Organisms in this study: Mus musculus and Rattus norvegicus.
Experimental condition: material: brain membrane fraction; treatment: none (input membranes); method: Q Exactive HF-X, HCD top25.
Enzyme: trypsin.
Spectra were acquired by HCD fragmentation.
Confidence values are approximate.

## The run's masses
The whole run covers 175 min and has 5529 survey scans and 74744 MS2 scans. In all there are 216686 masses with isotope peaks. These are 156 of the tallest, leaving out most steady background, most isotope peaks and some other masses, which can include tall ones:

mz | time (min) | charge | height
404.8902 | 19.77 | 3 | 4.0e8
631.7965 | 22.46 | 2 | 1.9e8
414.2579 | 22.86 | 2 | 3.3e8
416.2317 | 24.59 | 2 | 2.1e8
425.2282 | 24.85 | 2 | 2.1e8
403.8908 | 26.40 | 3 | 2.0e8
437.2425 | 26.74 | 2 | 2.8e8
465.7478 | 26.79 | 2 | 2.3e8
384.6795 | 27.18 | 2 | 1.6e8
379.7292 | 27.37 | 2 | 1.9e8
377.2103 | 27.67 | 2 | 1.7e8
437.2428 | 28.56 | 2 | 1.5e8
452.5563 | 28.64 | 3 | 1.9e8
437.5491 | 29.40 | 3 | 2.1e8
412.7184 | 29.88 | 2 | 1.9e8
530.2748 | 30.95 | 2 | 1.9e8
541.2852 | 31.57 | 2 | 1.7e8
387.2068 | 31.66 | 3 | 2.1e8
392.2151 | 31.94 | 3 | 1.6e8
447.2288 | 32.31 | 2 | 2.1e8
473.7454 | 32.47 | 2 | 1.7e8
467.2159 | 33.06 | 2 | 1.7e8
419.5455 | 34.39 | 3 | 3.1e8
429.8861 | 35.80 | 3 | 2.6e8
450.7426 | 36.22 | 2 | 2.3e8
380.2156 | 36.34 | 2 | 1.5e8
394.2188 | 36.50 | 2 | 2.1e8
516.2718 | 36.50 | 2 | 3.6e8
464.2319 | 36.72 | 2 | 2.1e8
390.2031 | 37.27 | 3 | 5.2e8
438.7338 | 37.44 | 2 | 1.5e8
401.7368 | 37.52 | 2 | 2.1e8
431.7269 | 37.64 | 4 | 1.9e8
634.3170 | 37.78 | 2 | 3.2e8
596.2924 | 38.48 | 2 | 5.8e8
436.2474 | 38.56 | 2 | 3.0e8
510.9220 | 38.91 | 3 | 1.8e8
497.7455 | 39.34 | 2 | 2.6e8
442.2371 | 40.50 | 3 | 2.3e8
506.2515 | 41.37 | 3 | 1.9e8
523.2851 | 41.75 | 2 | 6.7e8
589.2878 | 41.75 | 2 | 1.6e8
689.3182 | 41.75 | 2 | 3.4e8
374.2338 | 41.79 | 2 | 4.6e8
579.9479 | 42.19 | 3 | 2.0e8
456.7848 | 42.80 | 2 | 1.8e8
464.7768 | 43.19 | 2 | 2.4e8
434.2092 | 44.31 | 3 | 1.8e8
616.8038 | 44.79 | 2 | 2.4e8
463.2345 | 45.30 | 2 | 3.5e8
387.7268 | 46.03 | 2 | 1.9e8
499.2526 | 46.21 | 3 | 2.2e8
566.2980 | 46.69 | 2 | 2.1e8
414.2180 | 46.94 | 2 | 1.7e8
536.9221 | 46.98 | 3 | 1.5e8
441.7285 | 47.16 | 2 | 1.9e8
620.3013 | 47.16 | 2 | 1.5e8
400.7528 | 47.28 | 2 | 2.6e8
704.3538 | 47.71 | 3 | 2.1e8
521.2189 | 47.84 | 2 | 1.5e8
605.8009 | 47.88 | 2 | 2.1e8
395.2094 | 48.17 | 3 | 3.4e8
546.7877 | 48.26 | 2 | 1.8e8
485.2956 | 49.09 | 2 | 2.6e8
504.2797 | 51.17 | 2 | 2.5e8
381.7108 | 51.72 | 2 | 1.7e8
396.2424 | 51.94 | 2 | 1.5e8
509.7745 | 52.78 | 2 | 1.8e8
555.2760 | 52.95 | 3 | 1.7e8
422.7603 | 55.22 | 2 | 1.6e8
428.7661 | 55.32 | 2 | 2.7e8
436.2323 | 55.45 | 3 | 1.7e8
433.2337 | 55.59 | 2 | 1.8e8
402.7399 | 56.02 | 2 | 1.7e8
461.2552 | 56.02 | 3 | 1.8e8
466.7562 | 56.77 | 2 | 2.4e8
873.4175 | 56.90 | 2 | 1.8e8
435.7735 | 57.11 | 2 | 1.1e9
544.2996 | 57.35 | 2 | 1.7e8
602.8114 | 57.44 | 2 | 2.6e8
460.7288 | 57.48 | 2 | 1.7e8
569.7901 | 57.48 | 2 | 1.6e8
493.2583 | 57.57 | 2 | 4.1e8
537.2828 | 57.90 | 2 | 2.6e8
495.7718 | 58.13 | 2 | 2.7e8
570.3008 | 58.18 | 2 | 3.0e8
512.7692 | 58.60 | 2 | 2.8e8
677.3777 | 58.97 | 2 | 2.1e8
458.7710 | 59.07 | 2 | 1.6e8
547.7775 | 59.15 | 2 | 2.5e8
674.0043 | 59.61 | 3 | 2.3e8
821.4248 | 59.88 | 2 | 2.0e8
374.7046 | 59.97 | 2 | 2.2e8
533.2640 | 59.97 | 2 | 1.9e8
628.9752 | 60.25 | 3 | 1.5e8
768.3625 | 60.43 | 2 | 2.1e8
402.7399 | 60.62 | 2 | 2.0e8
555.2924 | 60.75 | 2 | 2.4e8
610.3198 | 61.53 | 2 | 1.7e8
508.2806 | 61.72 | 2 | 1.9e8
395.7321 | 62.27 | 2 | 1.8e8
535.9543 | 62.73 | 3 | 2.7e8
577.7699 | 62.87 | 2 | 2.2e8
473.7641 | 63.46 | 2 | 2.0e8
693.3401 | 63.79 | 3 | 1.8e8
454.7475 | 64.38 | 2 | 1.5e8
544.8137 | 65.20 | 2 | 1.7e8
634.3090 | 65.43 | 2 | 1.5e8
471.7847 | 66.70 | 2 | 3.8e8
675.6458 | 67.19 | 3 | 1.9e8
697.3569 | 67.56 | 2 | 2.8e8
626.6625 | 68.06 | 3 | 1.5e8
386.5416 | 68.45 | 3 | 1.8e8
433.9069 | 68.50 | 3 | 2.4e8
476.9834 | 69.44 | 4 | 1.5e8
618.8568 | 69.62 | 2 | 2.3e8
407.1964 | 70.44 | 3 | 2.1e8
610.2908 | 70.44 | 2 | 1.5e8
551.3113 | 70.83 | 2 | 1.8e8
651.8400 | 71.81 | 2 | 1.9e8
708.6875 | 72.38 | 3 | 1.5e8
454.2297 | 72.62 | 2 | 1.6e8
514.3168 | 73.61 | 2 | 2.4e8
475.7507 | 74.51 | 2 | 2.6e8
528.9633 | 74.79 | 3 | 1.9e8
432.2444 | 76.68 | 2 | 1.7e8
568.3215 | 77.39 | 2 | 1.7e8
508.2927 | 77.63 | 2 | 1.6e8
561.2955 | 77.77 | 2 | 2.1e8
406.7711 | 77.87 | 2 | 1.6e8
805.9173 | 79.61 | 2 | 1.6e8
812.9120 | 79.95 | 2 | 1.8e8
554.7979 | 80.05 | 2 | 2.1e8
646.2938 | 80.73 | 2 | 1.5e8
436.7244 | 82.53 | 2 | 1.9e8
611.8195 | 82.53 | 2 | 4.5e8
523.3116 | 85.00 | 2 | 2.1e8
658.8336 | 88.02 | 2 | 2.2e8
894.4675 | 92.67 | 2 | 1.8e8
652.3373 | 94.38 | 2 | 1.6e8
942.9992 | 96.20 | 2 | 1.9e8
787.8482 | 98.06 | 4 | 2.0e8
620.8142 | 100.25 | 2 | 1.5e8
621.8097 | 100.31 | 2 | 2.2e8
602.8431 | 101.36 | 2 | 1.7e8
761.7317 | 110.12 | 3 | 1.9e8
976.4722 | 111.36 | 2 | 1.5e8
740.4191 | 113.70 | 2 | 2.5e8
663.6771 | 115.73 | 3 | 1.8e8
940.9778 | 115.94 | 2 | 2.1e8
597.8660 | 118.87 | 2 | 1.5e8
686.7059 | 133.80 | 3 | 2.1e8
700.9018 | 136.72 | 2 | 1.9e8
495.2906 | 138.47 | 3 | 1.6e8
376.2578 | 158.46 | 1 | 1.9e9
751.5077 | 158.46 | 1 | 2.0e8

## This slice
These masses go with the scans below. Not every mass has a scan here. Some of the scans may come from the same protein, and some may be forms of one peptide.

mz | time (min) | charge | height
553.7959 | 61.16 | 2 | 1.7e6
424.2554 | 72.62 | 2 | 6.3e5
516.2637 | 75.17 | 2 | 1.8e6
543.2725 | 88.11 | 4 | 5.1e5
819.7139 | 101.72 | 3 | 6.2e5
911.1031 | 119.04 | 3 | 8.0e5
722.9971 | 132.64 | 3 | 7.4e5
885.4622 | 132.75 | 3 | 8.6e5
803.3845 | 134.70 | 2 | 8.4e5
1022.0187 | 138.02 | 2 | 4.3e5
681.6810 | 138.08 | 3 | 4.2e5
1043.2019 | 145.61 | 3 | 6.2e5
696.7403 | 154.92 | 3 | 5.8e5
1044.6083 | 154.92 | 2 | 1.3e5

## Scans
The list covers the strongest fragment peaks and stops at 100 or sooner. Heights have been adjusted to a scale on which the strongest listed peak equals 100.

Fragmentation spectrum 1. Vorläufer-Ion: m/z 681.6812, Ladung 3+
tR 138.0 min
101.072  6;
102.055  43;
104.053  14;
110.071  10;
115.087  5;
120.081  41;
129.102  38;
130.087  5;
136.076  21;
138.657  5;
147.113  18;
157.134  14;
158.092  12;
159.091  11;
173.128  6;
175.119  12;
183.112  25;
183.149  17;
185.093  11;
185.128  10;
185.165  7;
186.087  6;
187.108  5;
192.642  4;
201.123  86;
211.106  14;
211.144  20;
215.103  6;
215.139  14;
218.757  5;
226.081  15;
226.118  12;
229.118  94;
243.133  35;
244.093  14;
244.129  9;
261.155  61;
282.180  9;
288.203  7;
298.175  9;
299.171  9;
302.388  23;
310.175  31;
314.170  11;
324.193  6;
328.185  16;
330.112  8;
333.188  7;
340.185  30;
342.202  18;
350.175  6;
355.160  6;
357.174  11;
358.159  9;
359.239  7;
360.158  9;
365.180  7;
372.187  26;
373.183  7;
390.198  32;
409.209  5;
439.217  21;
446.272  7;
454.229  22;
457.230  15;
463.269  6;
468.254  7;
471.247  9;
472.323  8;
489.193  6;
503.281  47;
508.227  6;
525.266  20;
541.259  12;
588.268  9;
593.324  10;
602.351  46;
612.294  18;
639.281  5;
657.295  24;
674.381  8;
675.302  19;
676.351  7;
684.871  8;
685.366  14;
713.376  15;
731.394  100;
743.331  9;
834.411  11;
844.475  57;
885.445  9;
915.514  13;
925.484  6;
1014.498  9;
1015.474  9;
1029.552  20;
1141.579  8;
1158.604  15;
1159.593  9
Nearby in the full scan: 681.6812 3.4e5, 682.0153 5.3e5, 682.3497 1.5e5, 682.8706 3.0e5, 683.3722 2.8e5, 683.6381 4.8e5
Identified fragments: 147.113 -> y1 +K, 261.155 -> y2 +N, 390.198 -> y3 +E, 503.281 -> y4 +L, 602.351 -> y5 +V, 731.394 -> y6 +E, 844.475 -> y7 +I, 915.514 -> y8 +A, 1029.552 -> y9 +N, 1158.604 -> y10 +E, 684.871 -> y12++ +PL, 229.118 -> b2 +EV, 328.185 -> b3 +V, 457.230 -> b4 +E, 588.268 -> b5 +M, 675.302 -> b6 +S, 885.445 -> b8 +PL, 129.102 -> y1-H2O, 130.087 -> y1-NH3, 244.129 -> y2-NH3, 372.187 -> y3-H2O, 713.376 -> y6-H2O, 1141.579 -> y10-NH3, 676.351 -> y12-NH3++, 211.106 -> b2-H2O, 310.175 -> b3-H2O, 439.217 -> b4-H2O, 657.295 -> b6-H2O, 102.055 -> a1, 201.123 -> a2, 157.134 -> internal-AI-CO, 158.092 -> internal-NA-CO, 183.149 -> internal-PL-CO, 185.093 -> internal-SP, 185.128 -> internal-AI, 186.087 -> internal-NA, 211.144 -> internal-PL, 215.139 -> internal-LE-CO, 226.081 -> internal-EN-H2O, 243.133 -> internal-LE, 244.093 -> internal-EN, 298.175 -> internal-SPL, 299.171 -> internal-NAI, 314.170 -> internal-AIE, 324.193 -> internal-IEV-H2O, 340.185 -> internal-PLE, 342.202 -> internal-IEV, 357.174 -> internal-LEN, 360.158 -> internal-VEM, 454.229 -> internal-PLEN, 471.247 -> internal-EVLE, 525.266 -> internal-PLENA, 104.053 -> immonium M, 1159.593 -> y10 isotope
Rank 1: EVVEMSPLENAIEVLENK
Conf.: 99%

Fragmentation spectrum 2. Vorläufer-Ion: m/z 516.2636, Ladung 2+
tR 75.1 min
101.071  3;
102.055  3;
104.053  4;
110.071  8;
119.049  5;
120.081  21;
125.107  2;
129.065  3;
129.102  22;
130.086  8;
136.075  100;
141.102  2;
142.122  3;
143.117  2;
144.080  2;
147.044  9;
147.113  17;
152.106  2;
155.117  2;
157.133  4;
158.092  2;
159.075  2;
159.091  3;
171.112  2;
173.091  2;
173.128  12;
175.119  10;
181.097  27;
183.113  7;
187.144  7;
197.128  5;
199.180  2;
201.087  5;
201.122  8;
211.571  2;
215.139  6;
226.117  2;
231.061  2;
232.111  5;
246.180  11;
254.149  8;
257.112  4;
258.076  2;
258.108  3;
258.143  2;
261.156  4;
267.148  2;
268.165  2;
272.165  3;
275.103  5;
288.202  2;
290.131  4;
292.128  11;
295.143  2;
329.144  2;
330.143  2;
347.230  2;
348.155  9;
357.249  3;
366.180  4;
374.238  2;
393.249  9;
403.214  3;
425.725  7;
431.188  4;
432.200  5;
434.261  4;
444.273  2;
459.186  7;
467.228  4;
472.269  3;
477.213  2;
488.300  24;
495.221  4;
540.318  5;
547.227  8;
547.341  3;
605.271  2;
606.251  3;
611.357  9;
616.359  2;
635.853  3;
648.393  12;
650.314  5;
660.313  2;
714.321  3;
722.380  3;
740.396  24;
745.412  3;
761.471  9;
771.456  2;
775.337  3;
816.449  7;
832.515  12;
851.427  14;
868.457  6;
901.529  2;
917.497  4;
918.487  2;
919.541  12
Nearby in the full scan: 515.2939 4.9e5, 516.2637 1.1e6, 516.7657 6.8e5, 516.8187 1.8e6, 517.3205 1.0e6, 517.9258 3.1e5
Identified fragments: 147.113 -> y1 +K, 246.180 -> y2 +V, 393.249 -> y3 +F, 540.318 -> y4 +F, 611.357 -> y5 +A, 740.396 -> y6 +E, 868.457 -> y7 +Q, 292.128 -> b2 +YQ, 129.102 -> y1-H2O, 130.086 -> y1-NH3, 722.380 -> y6-H2O, 851.427 -> y7-NH3, 425.725 -> y7-H2O++, 275.103 -> b2-NH3, 329.144 -> internal-QEA, 330.143 -> internal-EAF-H2O, 348.155 -> internal-EAF, 366.180 -> internal-AFF, 495.221 -> internal-EAFF, 101.071 -> immonium Q, 102.055 -> immonium E, 120.081 -> immonium F, 136.075 -> immonium Y
Rank 1: YQEAFFVK
Conf.: 98%
Apparently also in the isolation window: LSALTLSTVK [z=2] - 201.122 -> b2, 272.165 -> b3, 347.230 -> y3, 434.261 -> y4, 547.341 -> y5, 648.393 -> y6, 761.471 -> y7, 832.515 -> y8, 919.541 -> y9

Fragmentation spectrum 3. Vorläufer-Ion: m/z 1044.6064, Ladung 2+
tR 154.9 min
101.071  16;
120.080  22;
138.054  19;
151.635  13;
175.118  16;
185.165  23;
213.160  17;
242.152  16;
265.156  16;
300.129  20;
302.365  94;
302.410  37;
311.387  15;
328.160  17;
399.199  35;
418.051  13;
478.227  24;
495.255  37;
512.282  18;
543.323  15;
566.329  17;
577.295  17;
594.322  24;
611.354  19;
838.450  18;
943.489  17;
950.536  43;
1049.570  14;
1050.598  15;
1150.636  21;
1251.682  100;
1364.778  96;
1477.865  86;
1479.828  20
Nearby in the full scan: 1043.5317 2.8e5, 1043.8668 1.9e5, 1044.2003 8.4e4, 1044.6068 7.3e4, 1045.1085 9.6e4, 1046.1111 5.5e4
Identified fragments: 175.118 -> y1 +R, 950.536 -> y8, 1049.570 -> y9 +V, 1150.636 -> y10 +T, 1251.682 -> y11 +T, 1364.778 -> y12 +I, 1477.865 -> y13 +I, 213.160 -> b2 +LV, 512.282 -> b5 +ANN, 611.354 -> b6 +V, 495.255 -> b5-NH3, 594.322 -> b6-NH3, 185.165 -> a2, 300.129 -> internal-ANN, 328.160 -> internal-NNV, 399.199 -> internal-VANN
Rank 1: LVANNVIITTVLYLSDALR
Conf.: 99%

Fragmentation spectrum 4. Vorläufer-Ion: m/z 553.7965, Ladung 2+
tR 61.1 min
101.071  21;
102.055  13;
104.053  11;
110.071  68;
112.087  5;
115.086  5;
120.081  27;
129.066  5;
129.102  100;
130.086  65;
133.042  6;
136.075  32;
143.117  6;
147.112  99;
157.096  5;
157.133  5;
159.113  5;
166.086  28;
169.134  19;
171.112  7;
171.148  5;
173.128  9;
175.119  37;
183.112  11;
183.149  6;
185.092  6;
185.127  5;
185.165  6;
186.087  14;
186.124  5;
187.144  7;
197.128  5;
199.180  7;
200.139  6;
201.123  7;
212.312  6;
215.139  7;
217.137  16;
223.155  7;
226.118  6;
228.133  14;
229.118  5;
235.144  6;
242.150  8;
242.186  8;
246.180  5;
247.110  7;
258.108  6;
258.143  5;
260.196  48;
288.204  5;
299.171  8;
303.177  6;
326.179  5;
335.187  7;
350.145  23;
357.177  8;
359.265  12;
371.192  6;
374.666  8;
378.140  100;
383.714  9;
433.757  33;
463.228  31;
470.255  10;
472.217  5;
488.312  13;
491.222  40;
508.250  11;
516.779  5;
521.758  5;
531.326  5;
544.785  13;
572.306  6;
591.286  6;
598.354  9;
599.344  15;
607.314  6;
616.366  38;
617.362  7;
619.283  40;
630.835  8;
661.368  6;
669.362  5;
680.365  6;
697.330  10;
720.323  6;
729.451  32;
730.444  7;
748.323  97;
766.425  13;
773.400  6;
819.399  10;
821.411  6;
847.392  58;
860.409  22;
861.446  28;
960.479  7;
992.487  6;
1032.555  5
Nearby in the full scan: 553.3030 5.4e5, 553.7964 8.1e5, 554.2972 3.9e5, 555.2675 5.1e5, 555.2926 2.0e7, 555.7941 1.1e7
Identified fragments: 147.112 -> y1 +K, 260.196 -> y2 +L, 359.265 -> y3 +V, 616.366 -> y5 +QE, 729.451 -> y6 +I, 433.757 -> y7++ +H, 378.140 -> b3 +[Gln->pyro-Glu]-QEH, 491.222 -> b4 +I, 619.283 -> b5 +Q, 748.323 -> b6 +E, 374.666 -> b6++, 847.392 -> b7 +V, 960.479 -> b8 +L, 129.102 -> y1-H2O, 130.086 -> y1-NH3, 242.186 -> y2-H2O, 598.354 -> y5-H2O, 599.344 -> y5-NH3, 350.145 -> a3, 463.228 -> a4, 591.286 -> a5, 720.323 -> a6, 819.399 -> a7, 544.785 -> precursor-H2O++, 201.123 -> internal-EV-CO, 229.118 -> internal-EV, 242.150 -> internal-IQ, 258.108 -> internal-QE, 357.177 -> internal-QEV, 371.192 -> internal-IQE, 470.255 -> internal-IQEV, 508.250 -> internal-EHIQ, 101.071 -> immonium Q, 102.055 -> immonium E, 110.071 -> immonium H, 617.362 -> y5 isotope, 730.444 -> y6 isotope
Rank 1: [Gln->pyro-Glu]-QEHIQEVLK
Conf.: 99%

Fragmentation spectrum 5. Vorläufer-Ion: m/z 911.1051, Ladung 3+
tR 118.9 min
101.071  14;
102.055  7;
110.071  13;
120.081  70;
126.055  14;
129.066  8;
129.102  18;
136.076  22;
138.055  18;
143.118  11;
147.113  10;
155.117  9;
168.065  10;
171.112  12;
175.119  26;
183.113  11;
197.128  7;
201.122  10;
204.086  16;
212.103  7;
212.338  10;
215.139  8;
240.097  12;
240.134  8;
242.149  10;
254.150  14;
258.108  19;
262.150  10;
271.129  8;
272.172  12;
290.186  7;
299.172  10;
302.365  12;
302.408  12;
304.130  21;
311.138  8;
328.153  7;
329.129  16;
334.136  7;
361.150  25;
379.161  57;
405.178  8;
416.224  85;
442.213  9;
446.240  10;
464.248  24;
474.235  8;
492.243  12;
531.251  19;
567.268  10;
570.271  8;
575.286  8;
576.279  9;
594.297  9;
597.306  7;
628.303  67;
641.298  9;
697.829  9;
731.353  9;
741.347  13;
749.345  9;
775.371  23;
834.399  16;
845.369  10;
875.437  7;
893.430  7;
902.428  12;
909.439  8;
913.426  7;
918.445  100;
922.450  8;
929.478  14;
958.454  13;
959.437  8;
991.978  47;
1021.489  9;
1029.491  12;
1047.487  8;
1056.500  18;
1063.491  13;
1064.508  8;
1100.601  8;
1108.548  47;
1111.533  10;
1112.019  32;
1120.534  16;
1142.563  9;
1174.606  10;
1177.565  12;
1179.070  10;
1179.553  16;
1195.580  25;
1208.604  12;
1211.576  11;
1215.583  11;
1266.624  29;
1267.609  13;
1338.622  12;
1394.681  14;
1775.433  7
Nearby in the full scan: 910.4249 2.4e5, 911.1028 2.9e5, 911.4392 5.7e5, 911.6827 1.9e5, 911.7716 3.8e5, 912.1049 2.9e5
Identified fragments: 175.119 -> y1 +R, 272.172 -> y2 +P, 416.224 -> y4 +GS, 531.251 -> y5 +N[Deamidated], 628.303 -> y6 +P, 775.371 -> y7 +F, 1108.548 -> y10 +PVH, 1195.580 -> y11 +S, 1266.624 -> y12 +A, 1394.681 -> y13 +Q, 834.399 -> y15++ +C[Carbamidomethyl]I, 918.445 -> y17++ +PA, 991.978 -> y18++ +F, 1056.500 -> y19++ +E, 1120.534 -> y20++ +Q, 379.161 -> b4, 492.243 -> b5 +I, 749.345 -> b7 +QE, 1064.508 -> b10 +FPA, 1177.565 -> y11-H2O, 909.439 -> y17-H2O++, 1111.533 -> y20-H2O++, 1112.019 -> y20-NH3++, 304.130 -> b3-H2O, 361.150 -> b4-H2O, 474.235 -> b5-H2O, 1047.487 -> b10-NH3, 464.248 -> a5, 143.118 -> internal-GI-CO, 171.112 -> internal-GI, 197.128 -> internal-PV, 240.097 -> internal-QE-H2O, 242.149 -> internal-IQ, 258.108 -> internal-QE, 299.172 -> internal-GIQ, 329.129 -> internal-PAC[Carbamidomethyl], 405.178 -> internal-QEF, 442.213 -> internal-PAC[Carbamidomethyl]I, 446.240 -> internal-FGIQ, 570.271 -> internal-PAC[Carbamidomethyl]IQ, 641.298 -> internal-PAC[Carbamidomethyl]IQA, 101.071 -> immonium Q, 102.055 -> immonium E, 110.071 -> immonium H, 120.081 -> immonium F, 1267.609 -> y12 isotope
Rank 1: SSFGIQEFPAC[Carbamidomethyl]IQASPVHFPN[Deamidated]GSPR
Conf.: 99%

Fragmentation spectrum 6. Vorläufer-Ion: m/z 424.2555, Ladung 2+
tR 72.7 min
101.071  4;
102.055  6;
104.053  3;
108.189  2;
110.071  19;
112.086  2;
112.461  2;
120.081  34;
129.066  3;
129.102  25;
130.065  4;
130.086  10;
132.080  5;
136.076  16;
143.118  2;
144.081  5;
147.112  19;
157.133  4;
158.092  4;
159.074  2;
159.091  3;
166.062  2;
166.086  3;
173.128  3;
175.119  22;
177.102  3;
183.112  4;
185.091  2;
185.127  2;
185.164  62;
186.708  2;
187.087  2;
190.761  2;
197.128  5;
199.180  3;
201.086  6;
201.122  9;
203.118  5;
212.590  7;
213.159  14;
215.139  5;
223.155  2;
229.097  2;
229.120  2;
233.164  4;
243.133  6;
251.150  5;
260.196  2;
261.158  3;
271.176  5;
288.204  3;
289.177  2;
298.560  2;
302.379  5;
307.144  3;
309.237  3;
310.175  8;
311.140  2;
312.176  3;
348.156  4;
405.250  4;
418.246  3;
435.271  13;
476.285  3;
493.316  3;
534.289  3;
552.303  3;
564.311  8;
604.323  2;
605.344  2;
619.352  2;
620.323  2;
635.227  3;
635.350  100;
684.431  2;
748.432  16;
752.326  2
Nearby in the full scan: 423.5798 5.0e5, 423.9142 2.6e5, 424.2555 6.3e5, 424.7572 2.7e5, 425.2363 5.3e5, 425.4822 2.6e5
Identified fragments: 175.119 -> y1 +R, 288.204 -> y2 +I, 435.271 -> y3 +F, 564.311 -> y4 +E, 635.350 -> y5 +A, 748.432 -> y6 +I, 213.159 -> b2 +VI, 158.092 -> y1-NH3, 271.176 -> y2-NH3, 418.246 -> y3-NH3, 185.164 -> a2, 157.133 -> internal-IA-CO, 185.127 -> internal-IA, 201.086 -> internal-AE, 233.164 -> internal-FI-CO, 261.158 -> internal-FI, 348.156 -> internal-AEF, 102.055 -> immonium E, 112.086 -> immonium R-NH3, 120.081 -> immonium F
Rank 1: VIAEFIR
Conf.: 95%

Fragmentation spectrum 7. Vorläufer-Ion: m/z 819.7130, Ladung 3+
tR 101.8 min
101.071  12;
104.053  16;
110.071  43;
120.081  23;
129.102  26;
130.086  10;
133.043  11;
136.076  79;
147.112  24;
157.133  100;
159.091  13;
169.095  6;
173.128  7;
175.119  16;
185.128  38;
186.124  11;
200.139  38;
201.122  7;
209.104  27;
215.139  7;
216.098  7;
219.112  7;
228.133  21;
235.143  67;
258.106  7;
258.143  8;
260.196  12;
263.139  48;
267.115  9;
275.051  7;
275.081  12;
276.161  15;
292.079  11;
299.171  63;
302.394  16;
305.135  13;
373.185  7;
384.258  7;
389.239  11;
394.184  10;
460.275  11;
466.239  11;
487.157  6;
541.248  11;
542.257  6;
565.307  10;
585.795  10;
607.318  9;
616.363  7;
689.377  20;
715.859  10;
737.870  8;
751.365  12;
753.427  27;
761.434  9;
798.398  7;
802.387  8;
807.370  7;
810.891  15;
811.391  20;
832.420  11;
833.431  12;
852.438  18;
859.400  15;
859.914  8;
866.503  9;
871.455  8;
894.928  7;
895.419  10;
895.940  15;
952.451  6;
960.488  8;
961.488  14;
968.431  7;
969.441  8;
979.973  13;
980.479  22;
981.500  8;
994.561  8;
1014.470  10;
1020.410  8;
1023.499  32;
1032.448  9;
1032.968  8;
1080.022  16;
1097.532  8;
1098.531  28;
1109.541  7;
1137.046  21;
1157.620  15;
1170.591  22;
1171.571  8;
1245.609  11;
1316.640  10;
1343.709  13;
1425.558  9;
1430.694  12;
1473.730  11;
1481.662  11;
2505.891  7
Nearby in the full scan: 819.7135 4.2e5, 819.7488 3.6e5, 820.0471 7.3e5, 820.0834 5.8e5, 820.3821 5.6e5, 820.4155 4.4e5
Identified fragments: 147.112 -> y1 +K, 260.196 -> y2 +I, 616.363 -> y5 +ENI, 753.427 -> y6 +H, 866.503 -> y7 +I, 994.561 -> y8 +Q, 1157.620 -> y9 +Y, 1343.709 -> y10 +W, 895.419 -> y14++, 952.451 -> y15++ +N, 1032.448 -> y16++ +C[Carbamidomethyl], 263.139 -> b2 +VY, 394.184 -> b3 +M, 129.102 -> y1-H2O, 130.086 -> y1-NH3, 235.143 -> a2, 101.071 -> immonium Q, 104.053 -> immonium M, 110.071 -> immonium H, 133.043 -> immonium C(cam), 136.076 -> immonium Y, 159.091 -> immonium W
Rank 1: VYMC[Carbamidomethyl]NTESEWYQIHENIIK
Conf.: 99%

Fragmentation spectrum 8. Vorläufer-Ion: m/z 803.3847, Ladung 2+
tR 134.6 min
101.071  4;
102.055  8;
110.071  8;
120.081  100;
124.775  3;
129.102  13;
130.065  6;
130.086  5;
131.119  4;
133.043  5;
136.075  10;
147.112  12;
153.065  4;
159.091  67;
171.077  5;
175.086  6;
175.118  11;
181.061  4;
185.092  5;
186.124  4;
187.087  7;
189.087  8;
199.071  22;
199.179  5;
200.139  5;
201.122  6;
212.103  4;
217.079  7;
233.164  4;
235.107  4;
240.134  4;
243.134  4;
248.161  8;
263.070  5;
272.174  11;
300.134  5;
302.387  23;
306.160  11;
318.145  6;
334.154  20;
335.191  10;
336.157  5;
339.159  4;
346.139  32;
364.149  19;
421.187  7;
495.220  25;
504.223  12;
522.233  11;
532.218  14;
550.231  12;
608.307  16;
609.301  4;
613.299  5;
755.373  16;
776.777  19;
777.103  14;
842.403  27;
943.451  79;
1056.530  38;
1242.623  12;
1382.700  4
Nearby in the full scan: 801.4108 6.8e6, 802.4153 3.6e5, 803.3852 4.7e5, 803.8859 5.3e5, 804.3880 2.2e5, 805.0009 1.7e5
Identified fragments: 147.112 -> y1 +K, 248.161 -> y2 +T, 335.191 -> y3 +S, 495.220 -> y4 +C[Carbamidomethyl], 608.307 -> y5 +L, 755.373 -> y6 +F, 842.403 -> y7 +S, 943.451 -> y8 +T, 1056.530 -> y9 +I, 1242.623 -> y10 +W, 217.079 -> b2 +ES, 364.149 -> b3 +F, 550.231 -> b4 +W, 129.102 -> y1-H2O, 130.086 -> y1-NH3, 613.299 -> y10-NH3++, 199.071 -> b2-H2O, 346.139 -> b3-H2O, 532.218 -> b4-H2O, 102.055 -> a1, 189.087 -> a2, 336.157 -> a3, 522.233 -> a4, 235.107 -> internal-SF, 306.160 -> internal-FW-CO, 334.154 -> internal-FW, 421.187 -> internal-SFW, 120.081 -> immonium F, 133.043 -> immonium C(cam), 159.091 -> immonium W, 609.301 -> y5 isotope
Rank 1: ESFWITSFLC[Carbamidomethyl]STK
Conf.: 99%

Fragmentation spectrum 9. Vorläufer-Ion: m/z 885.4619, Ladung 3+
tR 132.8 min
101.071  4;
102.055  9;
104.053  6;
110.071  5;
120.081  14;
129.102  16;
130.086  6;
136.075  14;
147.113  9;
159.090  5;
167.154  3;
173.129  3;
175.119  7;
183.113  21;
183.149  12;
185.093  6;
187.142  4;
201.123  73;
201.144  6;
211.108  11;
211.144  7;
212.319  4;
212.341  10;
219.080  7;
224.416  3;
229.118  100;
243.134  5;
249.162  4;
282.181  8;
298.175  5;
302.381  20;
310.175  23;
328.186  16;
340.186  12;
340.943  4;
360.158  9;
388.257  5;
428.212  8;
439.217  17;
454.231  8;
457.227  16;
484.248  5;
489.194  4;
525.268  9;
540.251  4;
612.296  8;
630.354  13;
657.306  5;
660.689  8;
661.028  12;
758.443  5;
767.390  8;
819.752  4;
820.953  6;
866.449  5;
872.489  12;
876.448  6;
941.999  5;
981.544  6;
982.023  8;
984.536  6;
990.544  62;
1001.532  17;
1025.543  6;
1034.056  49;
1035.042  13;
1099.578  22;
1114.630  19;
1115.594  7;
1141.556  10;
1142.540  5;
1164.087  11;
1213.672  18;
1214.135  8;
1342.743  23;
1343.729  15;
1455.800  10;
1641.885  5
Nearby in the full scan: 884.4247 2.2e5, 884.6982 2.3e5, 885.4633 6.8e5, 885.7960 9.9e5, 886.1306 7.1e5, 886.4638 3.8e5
Relative to scan 1, this peptide measures about 611.34 Da heavier. The peaks in common include that scan's b2, b3, b4 and y1. Shifted by that mass: scan 1's y2 to 872.489 (y7 here), y3 to 1001.532 (y8 here), y4 to 1114.630 (y9 here), y5 to 1213.672 (y10 here), y6 to 1342.743 (y11 here).
Identified fragments: 147.113 -> y1 +K, 388.257 -> y3 +QL, 630.354 -> y5 +NQ, 758.443 -> y6 +K, 872.489 -> y7 +N, 1001.532 -> y8 +E, 1114.630 -> y9 +L, 1213.672 -> y10 +V, 1342.743 -> y11 +E, 1455.800 -> y12 +I, 820.953 -> y14++ +NA, 941.999 -> y16++ +LE, 990.544 -> y17++ +P, 1034.056 -> y18++ +S, 1099.578 -> y19++ +M, 1164.087 -> y20++ +E, 229.118 -> b2 +EV, 328.186 -> b3 +V, 457.227 -> b4 +E, 129.102 -> y1-H2O, 130.086 -> y1-NH3, 984.536 -> y8-NH3, 876.448 -> y15-H2O++, 981.544 -> y17-H2O++, 982.023 -> y17-NH3++, 1025.543 -> y18-NH3++, 211.108 -> b2-H2O, 310.175 -> b3-H2O, 439.217 -> b4-H2O, 657.306 -> b6-H2O, 102.055 -> a1, 201.123 -> a2, 183.149 -> internal-PL-CO, 185.093 -> internal-SP, 211.144 -> internal-PL, 219.080 -> internal-MS, 243.134 -> internal-LE, 298.175 -> internal-SPL, 340.186 -> internal-PLE, 360.158 -> internal-VEM, 428.212 -> internal-LENA, 454.231 -> internal-PLEN, 484.248 -> internal-NQQL, 525.268 -> internal-PLENA, 101.071 -> immonium Q, 104.053 -> immonium M, 1343.729 -> y11 isotope
Rank 1: EVVEMSPLENAIEVLENKNQQLK
Conf.: 99%

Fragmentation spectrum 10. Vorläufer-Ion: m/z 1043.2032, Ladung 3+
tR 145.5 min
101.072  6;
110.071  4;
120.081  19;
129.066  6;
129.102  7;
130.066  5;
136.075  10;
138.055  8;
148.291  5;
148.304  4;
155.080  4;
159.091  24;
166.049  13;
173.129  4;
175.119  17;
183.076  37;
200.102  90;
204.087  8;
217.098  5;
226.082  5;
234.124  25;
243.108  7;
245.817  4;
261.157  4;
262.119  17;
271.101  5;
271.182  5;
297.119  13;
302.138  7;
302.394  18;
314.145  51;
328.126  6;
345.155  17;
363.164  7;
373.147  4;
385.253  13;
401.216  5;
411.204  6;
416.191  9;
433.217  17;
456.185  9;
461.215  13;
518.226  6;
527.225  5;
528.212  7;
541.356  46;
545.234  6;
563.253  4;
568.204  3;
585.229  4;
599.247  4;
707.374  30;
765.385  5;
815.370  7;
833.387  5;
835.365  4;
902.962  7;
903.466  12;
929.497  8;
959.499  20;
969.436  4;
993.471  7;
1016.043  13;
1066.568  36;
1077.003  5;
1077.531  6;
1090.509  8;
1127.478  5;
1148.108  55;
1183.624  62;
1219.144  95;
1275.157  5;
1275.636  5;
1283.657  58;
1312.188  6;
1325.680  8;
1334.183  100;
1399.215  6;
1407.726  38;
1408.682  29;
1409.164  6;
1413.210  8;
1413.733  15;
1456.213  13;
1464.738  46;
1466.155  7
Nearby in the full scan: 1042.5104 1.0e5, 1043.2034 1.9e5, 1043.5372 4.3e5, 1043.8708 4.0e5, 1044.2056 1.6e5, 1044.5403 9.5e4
Identified fragments: 175.119 -> y1 +R, 385.253 -> y3 +PL, 541.356 -> y4 +R, 271.182 -> y4++, 929.497 -> y7 +WSD, 1413.733 -> y11, 707.374 -> y11++, 902.962 -> y14++ +LYD, 959.499 -> y15++ +L, 1016.043 -> y16++ +L, 1066.568 -> y17++ +T, 1148.108 -> y18++ +Y, 1183.624 -> y19++ +A, 1219.144 -> y20++ +A, 1283.657 -> y21++ +E, 1334.183 -> y22++ +T, 1407.726 -> y23++ +F, 1464.738 -> y24++ +N, 200.102 -> b2 +AQ, 314.145 -> b3 +N, 461.215 -> b4 +F, 833.387 -> b8, 1275.157 -> y21-NH3++, 1325.680 -> y22-NH3++, 1399.215 -> y23-NH3++, 1456.213 -> y24-NH3++, 183.076 -> b2-NH3, 297.119 -> b3-NH3, 545.234 -> b5-NH3, 815.370 -> b8-H2O, 433.217 -> a4, 234.124 -> internal-NF-CO, 243.108 -> internal-QN, 262.119 -> internal-NF, 302.138 -> internal-TEA, 345.155 -> internal-NFT-H2O, 363.164 -> internal-NFT, 101.072 -> immonium Q, 120.081 -> immonium F, 136.075 -> immonium Y, 159.091 -> immonium W, 903.466 -> y14++ isotope
Rank 1: AQNFTEAAYTLLLYDELLEWSDRPLR
Conf.: 90%

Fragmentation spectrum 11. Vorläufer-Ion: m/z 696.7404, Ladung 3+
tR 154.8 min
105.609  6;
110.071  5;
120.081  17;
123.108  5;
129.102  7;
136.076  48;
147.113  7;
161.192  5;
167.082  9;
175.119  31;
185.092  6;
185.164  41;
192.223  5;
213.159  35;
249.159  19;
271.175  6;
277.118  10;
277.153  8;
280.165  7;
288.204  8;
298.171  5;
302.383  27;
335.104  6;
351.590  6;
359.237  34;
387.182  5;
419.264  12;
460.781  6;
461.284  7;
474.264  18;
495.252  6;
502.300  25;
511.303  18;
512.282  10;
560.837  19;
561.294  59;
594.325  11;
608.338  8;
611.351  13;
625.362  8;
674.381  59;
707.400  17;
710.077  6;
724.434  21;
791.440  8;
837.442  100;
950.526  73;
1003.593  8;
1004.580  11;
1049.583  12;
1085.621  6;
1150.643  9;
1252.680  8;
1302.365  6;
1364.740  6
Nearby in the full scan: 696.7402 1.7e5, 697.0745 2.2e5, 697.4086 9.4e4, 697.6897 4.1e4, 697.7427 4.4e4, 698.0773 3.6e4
Same neutral mass as scan 3, in a different charge state and at about the same time. Recurring here: scan 3's b2, b5, b6, y1, y8, y9 and y10.
Identified fragments: 175.119 -> y1 +R, 288.204 -> y2 +L, 359.237 -> y3 +A, 474.264 -> y4 +D, 561.294 -> y5 +S, 674.381 -> y6 +L, 837.442 -> y7 +Y, 950.526 -> y8 +L, 1049.583 -> y9 +V, 1150.643 -> y10 +T, 213.159 -> b2 +LV, 512.282 -> b5 +ANN, 611.351 -> b6 +V, 724.434 -> b7 +I, 271.175 -> y2-NH3, 495.252 -> b5-NH3, 594.325 -> b6-NH3, 707.400 -> b7-NH3, 185.164 -> a2, 249.159 -> internal-LY-CO, 277.153 -> internal-LY, 387.182 -> internal-LSDA, 136.076 -> immonium Y
Rank 1: LVANNVIITTVLYLSDALR
Conf.: 99%

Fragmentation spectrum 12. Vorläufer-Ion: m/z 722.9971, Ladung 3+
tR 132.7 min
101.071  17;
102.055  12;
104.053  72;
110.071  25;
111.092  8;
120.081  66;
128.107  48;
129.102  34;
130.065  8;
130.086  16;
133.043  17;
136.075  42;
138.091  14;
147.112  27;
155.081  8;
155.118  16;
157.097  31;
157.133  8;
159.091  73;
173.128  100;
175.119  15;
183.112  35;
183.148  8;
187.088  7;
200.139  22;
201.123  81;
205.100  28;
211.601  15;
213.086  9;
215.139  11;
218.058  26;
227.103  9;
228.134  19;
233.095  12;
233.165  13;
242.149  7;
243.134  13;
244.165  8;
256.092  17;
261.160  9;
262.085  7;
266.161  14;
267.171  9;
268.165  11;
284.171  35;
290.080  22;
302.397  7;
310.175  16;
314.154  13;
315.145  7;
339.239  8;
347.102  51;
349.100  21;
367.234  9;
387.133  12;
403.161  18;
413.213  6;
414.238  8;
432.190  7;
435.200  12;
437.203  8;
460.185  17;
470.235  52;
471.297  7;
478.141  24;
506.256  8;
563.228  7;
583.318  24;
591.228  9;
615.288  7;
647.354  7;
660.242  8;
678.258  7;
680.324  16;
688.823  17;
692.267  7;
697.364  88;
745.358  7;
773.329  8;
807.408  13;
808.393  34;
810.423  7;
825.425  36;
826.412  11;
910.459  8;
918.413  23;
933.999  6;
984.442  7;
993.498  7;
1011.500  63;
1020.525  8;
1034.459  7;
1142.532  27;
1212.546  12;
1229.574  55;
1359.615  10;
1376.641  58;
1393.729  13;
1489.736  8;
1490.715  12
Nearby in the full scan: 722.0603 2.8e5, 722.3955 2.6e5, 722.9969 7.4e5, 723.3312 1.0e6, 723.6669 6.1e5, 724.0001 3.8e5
Identified fragments: 147.112 -> y1 +K, 284.171 -> y2 +H, 413.213 -> y3 +E, 470.235 -> y4 +G, 583.318 -> y5 +L, 697.364 -> y6 +N, 825.425 -> y7 +Q, 1011.500 -> y8 +W, 506.256 -> y8++, 1142.532 -> y9 +M, 1229.574 -> y10 +S, 615.288 -> y10++, 1376.641 -> y11 +F, 688.823 -> y11++, 1489.736 -> y12 +I, 745.358 -> y12++, 918.413 -> y15++ +GC[Carbamidomethyl]E, 1034.459 -> y17++ +TM, 201.123 -> b2 +VT, 678.258 -> b6, 129.102 -> y1-H2O, 130.086 -> y1-NH3, 266.161 -> y2-H2O, 807.408 -> y7-H2O, 808.393 -> y7-NH3, 993.498 -> y8-H2O, 1212.546 -> y10-NH3, 1359.615 -> y11-NH3, 183.112 -> b2-H2O, 314.154 -> b3-H2O, 660.242 -> b6-H2O, 773.329 -> b7-H2O, 173.128 -> a2, 200.139 -> internal-NL-CO, 205.100 -> internal-TM-CO, 215.139 -> internal-EI-CO, 218.058 -> internal-GC[Carbamidomethyl], 228.134 -> internal-NL, 233.095 -> internal-TM, 233.165 -> internal-IF-CO, 243.134 -> internal-EI, 261.160 -> internal-IF, 262.085 -> internal-C[Carbamidomethyl]E-CO, 290.080 -> internal-C[Carbamidomethyl]E, 315.145 -> internal-WQ, 347.102 -> internal-GC[Carbamidomethyl]E, 349.100 -> internal-MGC[Carbamidomethyl], 403.161 -> internal-C[Carbamidomethyl]EI, 460.185 -> internal-GC[Carbamidomethyl]EI, 478.141 -> internal-MGC[Carbamidomethyl]E, 101.071 -> immonium Q, 102.055 -> immonium E, 104.053 -> immonium M, 110.071 -> immonium H, 120.081 -> immonium F, 133.043 -> immonium C(cam), 159.091 -> immonium W, 1490.715 -> y12 isotope
Rank 1: VTMGC[Carbamidomethyl]EIFSMWQNLGEHK
Conf.: 99%
Apparently also in the isolation window: GPIVPEIQALQEEIVIAGC[Carbamidomethyl]K [z=3] - 155.081 -> b2, 268.165 -> b3, 367.234 -> b4, 435.200 -> y4, 647.354 -> y6

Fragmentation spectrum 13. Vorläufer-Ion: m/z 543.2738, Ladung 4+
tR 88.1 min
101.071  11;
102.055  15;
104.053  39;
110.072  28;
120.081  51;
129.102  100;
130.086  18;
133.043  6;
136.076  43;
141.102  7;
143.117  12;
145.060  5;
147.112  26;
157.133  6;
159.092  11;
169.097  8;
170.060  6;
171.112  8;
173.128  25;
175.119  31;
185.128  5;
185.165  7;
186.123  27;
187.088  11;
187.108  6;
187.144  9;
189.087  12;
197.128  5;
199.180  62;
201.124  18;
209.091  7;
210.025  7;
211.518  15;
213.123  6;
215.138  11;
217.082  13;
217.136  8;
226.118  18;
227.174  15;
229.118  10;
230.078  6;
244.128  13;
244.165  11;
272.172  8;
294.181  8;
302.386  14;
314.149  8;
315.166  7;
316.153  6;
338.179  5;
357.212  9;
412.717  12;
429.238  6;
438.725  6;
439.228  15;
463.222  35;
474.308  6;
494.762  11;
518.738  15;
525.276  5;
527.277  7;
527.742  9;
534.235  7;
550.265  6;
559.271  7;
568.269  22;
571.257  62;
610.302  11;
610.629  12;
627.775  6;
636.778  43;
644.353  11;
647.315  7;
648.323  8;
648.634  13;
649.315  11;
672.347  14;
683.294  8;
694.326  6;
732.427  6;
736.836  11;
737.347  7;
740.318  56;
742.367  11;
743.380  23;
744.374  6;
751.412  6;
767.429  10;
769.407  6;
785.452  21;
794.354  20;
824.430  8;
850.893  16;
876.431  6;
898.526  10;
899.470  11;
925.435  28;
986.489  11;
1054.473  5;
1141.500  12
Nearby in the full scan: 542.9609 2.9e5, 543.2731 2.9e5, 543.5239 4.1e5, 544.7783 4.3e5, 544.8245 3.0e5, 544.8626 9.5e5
Identified fragments: 175.119 -> y1 +R, 338.179 -> y2 +Y, 439.228 -> y3 +T, 568.269 -> y4 +E, 683.294 -> y5 +D, 740.318 -> y6 +G, 925.435 -> y8 +GK, 463.222 -> y8++, 1054.473 -> y9 +E, 527.742 -> y9++, 1141.500 -> y10 +S, 571.257 -> y10++, 636.778 -> y11++ +M, 736.836 -> y13++ +SL, 794.354 -> y14++ +D, 850.893 -> y15++ +L, 610.302 -> y16+++ +K, 648.634 -> y17+++ +D, 227.174 -> b2 +LI, 785.452 -> b7, 898.526 -> b8 +L, 550.265 -> y4-H2O, 518.738 -> y9-H2O++, 627.775 -> y11-H2O++, 767.429 -> b7-H2O, 199.180 -> a2, 173.128 -> internal-SL-CO, 186.123 -> internal-GK, 189.087 -> internal-SE-CO, 201.124 -> internal-SL, 217.082 -> internal-SE, 229.118 -> internal-ID, 244.128 -> internal-DK, 315.166 -> internal-EGK, 316.153 -> internal-LDS, 357.212 -> internal-IDK, 429.238 -> internal-LDSL, 102.055 -> immonium E, 104.053 -> immonium M, 136.076 -> immonium Y, 610.629 -> y16+++ isotope, 737.347 -> y13++ isotope
Rank 1: LIDKLDSLMSEGKGDETYR
Conf.: 99%

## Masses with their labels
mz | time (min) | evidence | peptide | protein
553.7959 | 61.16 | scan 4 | [Gln->pyro-Glu]-QEHIQEVLK | Dock4
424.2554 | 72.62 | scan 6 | VIAEFIR | Atp7a
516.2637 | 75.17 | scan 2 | YQEAFFVK | Dock4
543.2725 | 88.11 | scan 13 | LIDKLDSLMSEGKGDETYR | Dock4
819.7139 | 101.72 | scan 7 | VYMC[Carbamidomethyl]NTESEWYQIHENIIK | Dock4
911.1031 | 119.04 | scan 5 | SSFGIQEFPAC[Carbamidomethyl]IQASPVHFPN[Deamidated]GSPR | Dock4
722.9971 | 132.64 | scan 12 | VTMGC[Carbamidomethyl]EIFSMWQNLGEHK | Dock4
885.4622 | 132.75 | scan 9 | EVVEMSPLENAIEVLENKNQQLK | Dock4
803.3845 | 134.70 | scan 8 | ESFWITSFLC[Carbamidomethyl]STK | Dock4
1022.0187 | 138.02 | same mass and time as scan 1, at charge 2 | EVVEMSPLENAIEVLENK | Dock4
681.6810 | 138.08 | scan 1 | EVVEMSPLENAIEVLENK | Dock4
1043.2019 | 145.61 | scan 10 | AQNFTEAAYTLLLYDELLEWSDRPLR | Dock4
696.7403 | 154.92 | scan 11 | LVANNVIITTVLYLSDALR | Dock4
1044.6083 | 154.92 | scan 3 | LVANNVIITTVLYLSDALR | Dock4

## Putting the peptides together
- Scans 1, 2, 3, 4, 5, 7, 8, 9, 10, 11, 12 and 13: 11 peptides of Dedicator of cytokinesis protein 4 (Dock4, P59764). These scans cover residues 324-342, 565-577, 695-703, 973-991, 1042-1059, 1110-1128, 1222-1247, 1471-1493, 1529-1536 and 1594-1618 of its 1978 residues.